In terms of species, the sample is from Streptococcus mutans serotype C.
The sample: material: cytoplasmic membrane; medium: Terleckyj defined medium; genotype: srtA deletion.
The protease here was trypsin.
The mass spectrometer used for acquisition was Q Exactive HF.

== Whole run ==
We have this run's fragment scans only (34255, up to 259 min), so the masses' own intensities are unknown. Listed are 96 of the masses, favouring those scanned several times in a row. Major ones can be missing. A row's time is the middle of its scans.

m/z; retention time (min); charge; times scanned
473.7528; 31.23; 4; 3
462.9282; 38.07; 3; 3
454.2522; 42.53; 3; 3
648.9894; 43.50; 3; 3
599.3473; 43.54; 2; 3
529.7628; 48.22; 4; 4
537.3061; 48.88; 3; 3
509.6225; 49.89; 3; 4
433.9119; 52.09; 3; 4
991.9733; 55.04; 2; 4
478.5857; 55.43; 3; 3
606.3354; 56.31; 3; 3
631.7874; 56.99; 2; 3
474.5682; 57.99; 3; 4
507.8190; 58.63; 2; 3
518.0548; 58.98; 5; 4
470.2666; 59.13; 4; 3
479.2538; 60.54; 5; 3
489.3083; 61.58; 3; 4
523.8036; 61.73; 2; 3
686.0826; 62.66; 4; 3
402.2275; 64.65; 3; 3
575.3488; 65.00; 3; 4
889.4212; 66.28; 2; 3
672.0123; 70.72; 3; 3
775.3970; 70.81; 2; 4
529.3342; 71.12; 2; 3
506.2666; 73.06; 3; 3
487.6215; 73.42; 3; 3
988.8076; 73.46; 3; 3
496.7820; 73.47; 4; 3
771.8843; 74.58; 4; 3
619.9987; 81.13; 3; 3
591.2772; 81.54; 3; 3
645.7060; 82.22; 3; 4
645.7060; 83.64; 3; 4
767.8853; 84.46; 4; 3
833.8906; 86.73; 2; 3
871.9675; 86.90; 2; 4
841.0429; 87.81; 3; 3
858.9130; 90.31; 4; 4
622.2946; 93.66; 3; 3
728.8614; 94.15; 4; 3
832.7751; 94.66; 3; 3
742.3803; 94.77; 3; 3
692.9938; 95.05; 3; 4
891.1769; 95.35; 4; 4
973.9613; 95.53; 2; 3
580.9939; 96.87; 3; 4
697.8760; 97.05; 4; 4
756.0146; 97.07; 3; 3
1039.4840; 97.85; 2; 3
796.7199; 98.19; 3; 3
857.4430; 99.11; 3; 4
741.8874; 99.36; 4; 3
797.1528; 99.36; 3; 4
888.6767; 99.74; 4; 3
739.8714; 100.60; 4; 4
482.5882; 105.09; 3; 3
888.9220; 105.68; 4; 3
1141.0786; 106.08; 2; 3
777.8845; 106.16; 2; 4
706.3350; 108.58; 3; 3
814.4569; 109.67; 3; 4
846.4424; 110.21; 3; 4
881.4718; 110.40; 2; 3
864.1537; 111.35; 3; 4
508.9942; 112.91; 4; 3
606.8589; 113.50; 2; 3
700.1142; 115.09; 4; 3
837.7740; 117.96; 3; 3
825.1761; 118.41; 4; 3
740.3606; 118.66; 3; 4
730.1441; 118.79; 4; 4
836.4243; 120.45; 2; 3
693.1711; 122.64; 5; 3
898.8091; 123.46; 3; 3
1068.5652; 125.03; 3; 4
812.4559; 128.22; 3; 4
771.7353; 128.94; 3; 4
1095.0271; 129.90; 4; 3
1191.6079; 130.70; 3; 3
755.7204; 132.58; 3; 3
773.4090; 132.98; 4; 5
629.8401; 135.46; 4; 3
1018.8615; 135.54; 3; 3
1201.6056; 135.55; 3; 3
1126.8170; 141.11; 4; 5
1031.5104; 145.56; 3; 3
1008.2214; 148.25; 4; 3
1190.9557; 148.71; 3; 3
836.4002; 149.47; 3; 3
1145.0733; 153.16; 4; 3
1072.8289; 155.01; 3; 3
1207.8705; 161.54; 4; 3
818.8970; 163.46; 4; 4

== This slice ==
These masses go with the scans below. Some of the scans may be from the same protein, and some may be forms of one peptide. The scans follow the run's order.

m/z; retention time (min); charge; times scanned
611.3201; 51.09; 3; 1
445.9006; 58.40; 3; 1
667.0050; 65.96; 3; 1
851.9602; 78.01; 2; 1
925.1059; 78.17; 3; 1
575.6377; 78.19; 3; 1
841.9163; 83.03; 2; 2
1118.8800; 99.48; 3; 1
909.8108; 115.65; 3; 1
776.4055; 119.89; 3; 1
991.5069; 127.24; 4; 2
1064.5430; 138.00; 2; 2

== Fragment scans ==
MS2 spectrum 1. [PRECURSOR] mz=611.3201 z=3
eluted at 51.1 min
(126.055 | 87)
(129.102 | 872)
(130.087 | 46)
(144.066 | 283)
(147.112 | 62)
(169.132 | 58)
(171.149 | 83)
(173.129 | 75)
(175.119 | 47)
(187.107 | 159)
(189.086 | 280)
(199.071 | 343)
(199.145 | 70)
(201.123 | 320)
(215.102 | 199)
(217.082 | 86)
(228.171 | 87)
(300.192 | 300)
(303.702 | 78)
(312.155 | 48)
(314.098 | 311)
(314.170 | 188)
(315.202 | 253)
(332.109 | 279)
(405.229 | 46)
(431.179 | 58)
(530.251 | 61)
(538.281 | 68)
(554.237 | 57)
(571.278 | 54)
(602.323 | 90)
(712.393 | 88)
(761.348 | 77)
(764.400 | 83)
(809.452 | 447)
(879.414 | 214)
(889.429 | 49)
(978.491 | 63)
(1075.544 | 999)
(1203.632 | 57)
Assigned peaks: 147.112 -> y1; 315.202 -> y3; 764.400 -> y7; 879.414 -> y8; 978.491 -> y9; 1075.544 -> y10; 538.281 -> y10++; 1203.632 -> y11; 602.323 -> y11++; 217.082 -> b2; 332.109 -> b3; 431.179 -> b4; 530.251 -> b5; 129.102 -> y1-H2O; 130.087 -> y1-NH3; 201.123 -> y2-NH3; 199.071 -> b2-H2O; 314.098 -> b3-H2O; 189.086 -> a2; 171.149 -> VV-CO internal; 187.107 -> DV-CO internal; 199.145 -> VV internal; 215.102 -> DV internal; 228.171 -> VK internal; 312.155 -> PVD internal; 314.170 -> DVV internal
Peptide: DTDVVVKPVDSSQFPAK
Assignment confidence: 99%
Not ruled out: n/a
Source protein: dTDP-4-dehydrorhamnose reductase (rmlD, O33664)

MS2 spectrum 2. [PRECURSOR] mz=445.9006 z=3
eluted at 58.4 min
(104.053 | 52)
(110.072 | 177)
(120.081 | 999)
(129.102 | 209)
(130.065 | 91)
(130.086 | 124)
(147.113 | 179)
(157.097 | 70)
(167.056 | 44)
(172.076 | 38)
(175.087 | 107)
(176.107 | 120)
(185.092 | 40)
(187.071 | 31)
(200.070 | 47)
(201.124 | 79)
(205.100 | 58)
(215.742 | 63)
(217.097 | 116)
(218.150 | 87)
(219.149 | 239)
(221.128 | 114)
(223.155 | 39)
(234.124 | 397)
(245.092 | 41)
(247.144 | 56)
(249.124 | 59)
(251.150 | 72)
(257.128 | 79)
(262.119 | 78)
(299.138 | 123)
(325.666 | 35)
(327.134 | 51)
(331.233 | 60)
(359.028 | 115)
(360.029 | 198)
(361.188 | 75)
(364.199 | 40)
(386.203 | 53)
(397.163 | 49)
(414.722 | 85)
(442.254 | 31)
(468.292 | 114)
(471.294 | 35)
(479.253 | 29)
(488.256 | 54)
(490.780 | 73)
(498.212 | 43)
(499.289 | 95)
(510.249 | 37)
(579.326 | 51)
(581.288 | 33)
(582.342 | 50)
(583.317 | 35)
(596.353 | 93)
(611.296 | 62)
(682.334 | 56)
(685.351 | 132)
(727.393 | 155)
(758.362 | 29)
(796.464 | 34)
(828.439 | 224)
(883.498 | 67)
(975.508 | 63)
Assigned peaks: 147.113 -> y1; 218.150 -> y2; 331.233 -> y3; 468.292 -> y4; 596.353 -> y5; 727.393 -> y6; 364.199 -> y6++; 828.439 -> y7; 414.722 -> y7++; 975.508 -> y8; 488.256 -> y8++; 262.119 -> b2; 361.188 -> b3; 129.102 -> y1-H2O; 130.086 -> y1-NH3; 201.124 -> y2-NH3; 579.326 -> y5-NH3; 479.253 -> y8-H2O++; 245.092 -> b2-NH3; 234.124 -> a2; 219.149 -> FV-CO internal; 221.128 -> FT-CO internal; 223.155 -> HL-CO internal; 247.144 -> FV internal; 249.124 -> FT internal; 251.150 -> HL internal; 397.163 -> MQH internal; 498.212 -> TMQH internal; 510.249 -> MQHL internal; 104.053 -> immonium M; 110.072 -> immonium H; 120.081 -> immonium F
Peptide: NFVFTMQHLAK
Assignment confidence: 99%
Not ruled out: n/a
Source protein: dTDP-4-dehydrorhamnose reductase (rmlD, O33664)

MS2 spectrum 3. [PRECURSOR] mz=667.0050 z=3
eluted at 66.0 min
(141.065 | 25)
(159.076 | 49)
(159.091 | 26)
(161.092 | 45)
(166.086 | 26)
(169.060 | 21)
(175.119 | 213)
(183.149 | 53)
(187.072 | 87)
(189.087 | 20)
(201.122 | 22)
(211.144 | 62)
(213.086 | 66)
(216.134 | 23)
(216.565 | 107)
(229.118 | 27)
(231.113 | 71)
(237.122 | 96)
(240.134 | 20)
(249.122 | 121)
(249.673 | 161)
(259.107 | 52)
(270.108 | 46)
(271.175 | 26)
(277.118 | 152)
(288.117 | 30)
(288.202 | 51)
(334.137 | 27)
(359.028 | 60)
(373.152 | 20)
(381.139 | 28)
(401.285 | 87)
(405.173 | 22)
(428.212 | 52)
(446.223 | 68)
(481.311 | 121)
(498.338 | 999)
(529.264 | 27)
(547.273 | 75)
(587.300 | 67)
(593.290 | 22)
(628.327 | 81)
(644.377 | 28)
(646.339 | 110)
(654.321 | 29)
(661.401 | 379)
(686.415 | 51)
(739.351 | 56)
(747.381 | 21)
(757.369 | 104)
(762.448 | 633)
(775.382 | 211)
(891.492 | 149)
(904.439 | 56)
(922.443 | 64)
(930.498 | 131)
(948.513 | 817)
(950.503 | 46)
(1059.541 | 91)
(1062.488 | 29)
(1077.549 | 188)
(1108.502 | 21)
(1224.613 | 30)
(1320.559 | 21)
Assigned peaks: 175.119 -> y1; 288.202 -> y2; 401.285 -> y3; 498.338 -> y4; 249.673 -> y4++; 661.401 -> y5; 762.448 -> y6; 891.492 -> y7; 948.513 -> y8; 1077.549 -> y9; 1224.613 -> y10; 189.087 -> b2; 446.223 -> b4; 547.273 -> b5; 646.339 -> b6; 775.382 -> b7; 922.443 -> b8; 271.175 -> y2-NH3; 481.311 -> y4-NH3; 644.377 -> y5-NH3; 930.498 -> y8-H2O; 1059.541 -> y9-H2O; 428.212 -> b4-H2O; 529.264 -> b5-H2O; 628.327 -> b6-H2O; 757.369 -> b7-H2O; 904.439 -> b8-H2O; 161.092 -> a2; 747.381 -> a7; 159.076 -> EG-CO internal; 169.060 -> EG-H2O internal; 183.149 -> PL-CO internal; 187.072 -> EG internal; 201.122 -> TV internal; 211.144 -> PL internal; 216.134 -> SK internal; 229.118 -> VE internal; 249.122 -> EF-CO internal; 259.107 -> EF-H2O internal; 270.108 -> GET-H2O internal; 277.118 -> EF internal; 288.117 -> GET internal; 334.137 -> FEG internal
Peptide: TSKETVEFEGETYPLIR
Assignment confidence: 99%
Not ruled out: n/a
Source protein: Large ribosomal subunit protein bL31B (rpmE2, Q8DTN5)

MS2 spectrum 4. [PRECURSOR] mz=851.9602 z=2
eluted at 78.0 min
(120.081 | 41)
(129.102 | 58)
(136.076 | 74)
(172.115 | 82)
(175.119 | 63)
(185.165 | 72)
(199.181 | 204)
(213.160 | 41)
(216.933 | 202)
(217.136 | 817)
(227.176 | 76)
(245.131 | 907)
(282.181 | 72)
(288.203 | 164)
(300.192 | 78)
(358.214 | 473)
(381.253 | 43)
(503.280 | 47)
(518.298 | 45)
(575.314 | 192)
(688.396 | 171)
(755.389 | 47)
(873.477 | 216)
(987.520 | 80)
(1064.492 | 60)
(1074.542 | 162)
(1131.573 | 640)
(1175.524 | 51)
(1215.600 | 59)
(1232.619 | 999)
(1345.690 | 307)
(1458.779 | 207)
Assigned peaks: 175.119 -> y1; 288.203 -> y2; 518.298 -> y4; 575.314 -> y5; 688.396 -> y6; 873.477 -> y8; 987.520 -> y9; 1074.542 -> y10; 1131.573 -> y11; 1232.619 -> y12; 1345.690 -> y13; 1458.779 -> y14; 245.131 -> b2; 358.214 -> b3; 1215.600 -> y12-NH3; 217.136 -> a2; 199.181 -> IL-CO internal; 227.176 -> IL internal
Peptide: MILITGSNGQLGTELR
Assignment confidence: 99%
Not ruled out: n/a
Source protein: dTDP-4-dehydrorhamnose reductase (rmlD, O33664)

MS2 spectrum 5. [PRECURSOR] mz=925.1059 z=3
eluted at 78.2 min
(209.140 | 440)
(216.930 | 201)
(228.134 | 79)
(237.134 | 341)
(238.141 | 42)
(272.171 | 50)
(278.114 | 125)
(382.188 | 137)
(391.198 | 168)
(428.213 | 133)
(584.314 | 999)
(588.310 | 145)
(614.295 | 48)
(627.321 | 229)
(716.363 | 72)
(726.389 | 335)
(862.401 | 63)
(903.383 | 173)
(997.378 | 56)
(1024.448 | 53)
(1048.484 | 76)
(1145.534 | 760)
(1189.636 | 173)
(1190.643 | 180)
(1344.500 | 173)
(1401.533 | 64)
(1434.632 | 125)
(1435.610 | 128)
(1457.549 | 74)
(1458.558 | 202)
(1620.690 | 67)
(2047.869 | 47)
Assigned peaks: 272.171 -> y2; 584.314 -> y5; 862.401 -> y7; 1048.484 -> y8; 1145.534 -> y9; 1434.632 -> y12; 1620.690 -> y13; 1024.448 -> y17++; 237.134 -> b2; 627.321 -> b5; 726.389 -> b6; 382.188 -> b3-H2O; 209.140 -> a2; 228.134 -> NL internal; 278.114 -> YN internal; 391.198 -> YNL internal; 428.213 -> PSDK internal; 614.295 -> PSDKW internal; 238.141 -> b2 iso1
Peptide: HVYNLVPSDKWSSDPWYDPSQPR
Assignment confidence: 90%
Not ruled out: n/a
Source protein: LD-carboxypeptidase (IGS65_006985, A0AAX1K178)

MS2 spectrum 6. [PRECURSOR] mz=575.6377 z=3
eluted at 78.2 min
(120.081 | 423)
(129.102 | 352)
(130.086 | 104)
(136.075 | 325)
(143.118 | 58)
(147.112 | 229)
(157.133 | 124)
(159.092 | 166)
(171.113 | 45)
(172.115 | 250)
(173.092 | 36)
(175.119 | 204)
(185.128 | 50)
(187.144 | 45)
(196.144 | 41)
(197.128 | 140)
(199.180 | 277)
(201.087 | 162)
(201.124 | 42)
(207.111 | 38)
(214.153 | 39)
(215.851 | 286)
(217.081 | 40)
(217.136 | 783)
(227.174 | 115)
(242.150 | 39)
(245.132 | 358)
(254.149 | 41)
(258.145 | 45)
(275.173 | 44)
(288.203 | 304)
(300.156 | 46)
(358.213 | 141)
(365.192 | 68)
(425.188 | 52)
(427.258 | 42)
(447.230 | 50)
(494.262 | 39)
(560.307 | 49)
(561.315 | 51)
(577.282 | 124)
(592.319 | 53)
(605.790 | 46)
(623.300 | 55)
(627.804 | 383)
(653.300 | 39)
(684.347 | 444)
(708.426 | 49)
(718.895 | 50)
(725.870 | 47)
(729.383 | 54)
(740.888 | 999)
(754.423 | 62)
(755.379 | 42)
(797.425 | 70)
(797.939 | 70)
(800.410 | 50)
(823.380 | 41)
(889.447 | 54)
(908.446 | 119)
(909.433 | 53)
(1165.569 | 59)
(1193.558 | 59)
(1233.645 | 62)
Assigned peaks: none
Peptide: unknown

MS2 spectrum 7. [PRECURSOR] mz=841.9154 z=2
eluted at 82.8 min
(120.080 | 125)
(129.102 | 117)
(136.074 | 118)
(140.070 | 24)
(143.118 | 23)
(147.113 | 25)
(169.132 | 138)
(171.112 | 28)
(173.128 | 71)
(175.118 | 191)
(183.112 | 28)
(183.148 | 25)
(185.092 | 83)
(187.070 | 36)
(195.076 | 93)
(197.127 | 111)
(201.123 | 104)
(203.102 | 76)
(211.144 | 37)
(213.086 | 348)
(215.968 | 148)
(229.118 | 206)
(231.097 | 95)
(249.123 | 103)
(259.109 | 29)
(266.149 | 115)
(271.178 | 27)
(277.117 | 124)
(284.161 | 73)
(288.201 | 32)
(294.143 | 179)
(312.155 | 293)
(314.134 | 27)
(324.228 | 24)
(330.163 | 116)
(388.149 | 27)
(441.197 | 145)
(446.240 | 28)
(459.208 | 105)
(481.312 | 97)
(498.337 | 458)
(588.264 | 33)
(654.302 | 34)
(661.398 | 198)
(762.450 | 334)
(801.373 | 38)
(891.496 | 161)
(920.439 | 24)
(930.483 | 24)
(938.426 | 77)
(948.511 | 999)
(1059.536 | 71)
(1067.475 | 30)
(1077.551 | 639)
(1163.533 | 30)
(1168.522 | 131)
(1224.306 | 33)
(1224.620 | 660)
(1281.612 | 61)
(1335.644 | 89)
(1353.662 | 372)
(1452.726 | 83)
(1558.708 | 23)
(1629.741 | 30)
Relative to scan 3, this peptide measures about 316.18 Da lighter. Shared peaks include scan 3's y2, y4, y5, y6, y7, y8, y9 and y10. Shifted by that mass: that scan's b5 to 231.097 (b2 here), b6 to 330.163 (b3 here), b7 to 459.208 (b4 here).
Assigned peaks: 175.118 -> y1; 288.201 -> y2; 498.337 -> y4; 661.398 -> y5; 762.450 -> y6; 891.496 -> y7; 948.511 -> y8; 1077.551 -> y9; 1224.620 -> y10; 1353.662 -> y11; 1452.726 -> y12; 231.097 -> b2; 330.163 -> b3; 459.208 -> b4; 271.178 -> y2-NH3; 481.312 -> y4-NH3; 1059.536 -> y9-H2O; 1335.644 -> y11-H2O; 213.086 -> b2-H2O; 312.155 -> b3-H2O; 441.197 -> b4-H2O; 588.264 -> b5-H2O; 203.102 -> a2; 183.148 -> PL-CO internal; 187.070 -> EG internal; 211.144 -> PL internal; 229.118 -> VE internal; 249.123 -> EF-CO internal; 259.109 -> EF-H2O internal; 277.117 -> EF internal; 324.228 -> PLI internal; 120.080 -> immonium F; 136.074 -> immonium Y
Peptide: ETVEFEGETYPLIR
Assignment confidence: 99%
Not ruled out: n/a
Source protein: Large ribosomal subunit protein bL31B (rpmE2, Q8DTN5)
Likely co-fragmented peptide: ISPVAQNDAANYITEHFGAEYSK, 3+, precursor 842.40. Ions: 147.113 -> y1; 201.123 -> b2; 654.302 -> y6; 801.373 -> y7; 938.426 -> y8; 1067.475 -> y9; 1168.522 -> y10; 1281.612 -> y11; 1558.708 -> y13; 1629.741 -> y14

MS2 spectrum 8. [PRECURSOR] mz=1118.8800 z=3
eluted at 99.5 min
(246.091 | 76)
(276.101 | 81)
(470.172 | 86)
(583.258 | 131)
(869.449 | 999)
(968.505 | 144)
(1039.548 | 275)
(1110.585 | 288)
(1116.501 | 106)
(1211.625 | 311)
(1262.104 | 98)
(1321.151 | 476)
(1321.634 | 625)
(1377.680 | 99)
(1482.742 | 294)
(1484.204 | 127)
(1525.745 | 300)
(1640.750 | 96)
Assigned peaks: none
Peptide: no confident match

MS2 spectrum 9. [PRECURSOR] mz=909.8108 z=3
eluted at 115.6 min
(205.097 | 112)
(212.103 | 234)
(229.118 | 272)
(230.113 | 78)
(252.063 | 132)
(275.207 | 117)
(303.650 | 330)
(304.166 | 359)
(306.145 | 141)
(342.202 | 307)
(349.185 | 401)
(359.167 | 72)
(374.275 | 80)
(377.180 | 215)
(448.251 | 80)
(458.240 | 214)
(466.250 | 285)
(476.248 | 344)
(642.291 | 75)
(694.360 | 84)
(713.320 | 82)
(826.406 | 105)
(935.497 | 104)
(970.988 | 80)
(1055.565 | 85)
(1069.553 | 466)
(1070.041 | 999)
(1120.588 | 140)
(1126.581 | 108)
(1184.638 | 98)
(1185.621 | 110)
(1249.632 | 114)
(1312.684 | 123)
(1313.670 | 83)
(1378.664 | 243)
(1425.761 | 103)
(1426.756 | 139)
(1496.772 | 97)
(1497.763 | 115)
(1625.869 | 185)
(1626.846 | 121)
Assigned peaks: 275.207 -> y2; 374.275 -> y3; 1184.638 -> y9; 1313.670 -> y10; 1426.756 -> y11; 1626.846 -> y13; 970.988 -> y15++; 1070.041 -> y17++; 1126.581 -> y18++; 230.113 -> b3; 377.180 -> b4; 476.248 -> b5; 212.103 -> b3-H2O; 359.167 -> b4-H2O; 458.240 -> b5-H2O; 349.185 -> a4; 448.251 -> a5; 205.097 -> GF internal; 304.166 -> GFV internal; 306.145 -> TGF internal; 713.320 -> PTWQEA internal
Peptide: ATGFVIPTWQEALQ(+0.98)EFYKQDVKK
Assignment confidence: 40%
Not ruled out: ATGFVIPTWQEALQEFYKQ(+0.98)DVKK (30%); ATGFVIPTWQ(+0.98)EALQEFYKQDVKK (15%)
Source protein: dTDP-4-dehydrorhamnose reductase (rmlD, O33664)

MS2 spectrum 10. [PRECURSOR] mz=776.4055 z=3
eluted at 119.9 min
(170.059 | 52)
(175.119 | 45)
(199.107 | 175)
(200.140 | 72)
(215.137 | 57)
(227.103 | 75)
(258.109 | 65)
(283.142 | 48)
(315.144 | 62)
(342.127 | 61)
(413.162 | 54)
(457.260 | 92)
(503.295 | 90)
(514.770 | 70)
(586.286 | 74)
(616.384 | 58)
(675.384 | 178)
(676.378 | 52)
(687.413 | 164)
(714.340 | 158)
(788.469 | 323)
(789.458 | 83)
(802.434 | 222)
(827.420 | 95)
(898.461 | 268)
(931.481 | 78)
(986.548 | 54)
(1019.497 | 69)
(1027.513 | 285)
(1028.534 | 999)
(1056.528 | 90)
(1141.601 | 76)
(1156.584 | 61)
Assigned peaks: 586.286 -> y4; 714.340 -> y5; 827.420 -> y6; 898.461 -> y7; 1027.513 -> y8; 200.140 -> b2; 675.384 -> b7; 788.469 -> b8; 986.548 -> b10
Peptide: AKATGFVIPTWQEALQEFYK
Assignment confidence: 90%
Not ruled out: n/a
Source protein: dTDP-4-dehydrorhamnose reductase (rmlD, O33664)

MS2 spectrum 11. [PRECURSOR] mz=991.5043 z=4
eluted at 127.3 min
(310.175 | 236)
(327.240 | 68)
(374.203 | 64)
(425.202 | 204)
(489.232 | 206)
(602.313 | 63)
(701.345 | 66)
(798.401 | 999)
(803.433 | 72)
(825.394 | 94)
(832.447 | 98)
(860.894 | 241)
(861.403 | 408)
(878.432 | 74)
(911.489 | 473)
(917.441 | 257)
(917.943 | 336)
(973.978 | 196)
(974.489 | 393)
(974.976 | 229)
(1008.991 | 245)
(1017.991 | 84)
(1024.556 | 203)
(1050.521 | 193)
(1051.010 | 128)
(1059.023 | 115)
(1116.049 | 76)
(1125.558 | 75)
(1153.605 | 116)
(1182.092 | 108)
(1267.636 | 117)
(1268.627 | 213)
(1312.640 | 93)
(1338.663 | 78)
Assigned peaks: 310.175 -> y2; 425.202 -> y3; 701.345 -> y5; 798.401 -> y6; 911.489 -> y7; 1024.556 -> y8; 1153.605 -> y9; 1267.636 -> y10; 825.394 -> b14++; 860.894 -> b15++; 917.441 -> b16++; 973.978 -> b17++; 1008.991 -> b18-NH3++; 1059.023 -> b19-H2O++; 1116.049 -> b20-NH3++; 1338.663 -> b25-H2O++; 374.203 -> LPY internal; 489.232 -> PYLD internal; 861.403 -> b15++ iso1; 917.943 -> b16++ iso1
Peptide: VSDIHDAFREEHVNAILSTIGGFNANEILPYLDYK via the M+2 peak
Assignment confidence: 70%
Not ruled out: VSDIHDAFREEHVNAILSTIGGFNAN(+0.98)EILPYLDYK via the M+1 peak (15%); VSDIHDAFREEHVNAILSTIGGFN(+0.98)ANEILPYLDYK via the M+1 peak (5%)
Source protein: LD-carboxypeptidase (IGS65_006985, A0AAX1K178)

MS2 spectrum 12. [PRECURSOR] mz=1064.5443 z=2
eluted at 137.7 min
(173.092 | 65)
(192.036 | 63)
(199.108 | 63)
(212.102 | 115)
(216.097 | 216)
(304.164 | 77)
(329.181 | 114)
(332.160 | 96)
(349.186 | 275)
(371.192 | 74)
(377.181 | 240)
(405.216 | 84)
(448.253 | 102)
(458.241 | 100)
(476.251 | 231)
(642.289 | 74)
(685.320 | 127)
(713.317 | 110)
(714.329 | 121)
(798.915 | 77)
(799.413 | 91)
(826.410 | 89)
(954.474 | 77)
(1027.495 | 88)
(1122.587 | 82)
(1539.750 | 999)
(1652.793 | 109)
Assigned peaks: 1027.495 -> y8; 1539.750 -> y12; 173.092 -> b2; 377.181 -> b4; 476.251 -> b5; 212.102 -> b3-H2O; 458.241 -> b5-H2O; 349.186 -> a4; 448.253 -> a5; 199.108 -> PT internal; 304.164 -> GFV internal; 371.192 -> LQE internal; 405.216 -> TGFV internal; 642.289 -> PTWQE internal
Peptide: ATGFVIPTWQEALQEFYK
Assignment confidence: 90%
Not ruled out: n/a
Source protein: dTDP-4-dehydrorhamnose reductase (rmlD, O33664)

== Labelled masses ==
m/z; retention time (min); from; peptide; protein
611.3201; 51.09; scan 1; DTDVVVKPVDSSQFPAK; rmlD
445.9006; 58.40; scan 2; NFVFTMQHLAK; rmlD
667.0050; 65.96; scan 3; TSKETVEFEGETYPLIR; rpmE2
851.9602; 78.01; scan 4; MILITGSNGQLGTELR; rmlD
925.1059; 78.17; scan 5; HVYNLVPSDKWSSDPWYDPSQPR; LD-carboxypeptidase (A0AAX1K178)
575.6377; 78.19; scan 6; no label; -
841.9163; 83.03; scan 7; ETVEFEGETYPLIR; rpmE2
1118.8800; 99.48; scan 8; no label; -
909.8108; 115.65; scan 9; ATGFVIPTWQEALQ(+0.98)EFYKQDVKK (site uncertain); rmlD
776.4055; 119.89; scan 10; AKATGFVIPTWQEALQEFYK; rmlD
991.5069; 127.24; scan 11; VSDIHDAFREEHVNAILSTIGGFNANEILPYLDYK via the M+2 peak (uncertain); LD-carboxypeptidase (A0AAX1K178)
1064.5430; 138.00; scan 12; ATGFVIPTWQEALQEFYK; rmlD

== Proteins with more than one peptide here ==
- Scans 1, 2, 4, 9, 10 and 12: 6 peptides of dTDP-4-dehydrorhamnose reductase (rmlD, O33664). These scans cover residues 1-16, 160-170, 230-246 and 260-284 of its 284 residues.
- Scans 3 and 7: 2 peptides of Large ribosomal subunit protein bL31B (rpmE2, Q8DTN5). These scans cover residues 30-46 of its 80 residues.
- Scans 5 and 11: 2 peptides of LD-carboxypeptidase (IGS65_006985, A0AAX1K178). These scans cover residues 63-97 and 156-178 of its 318 residues.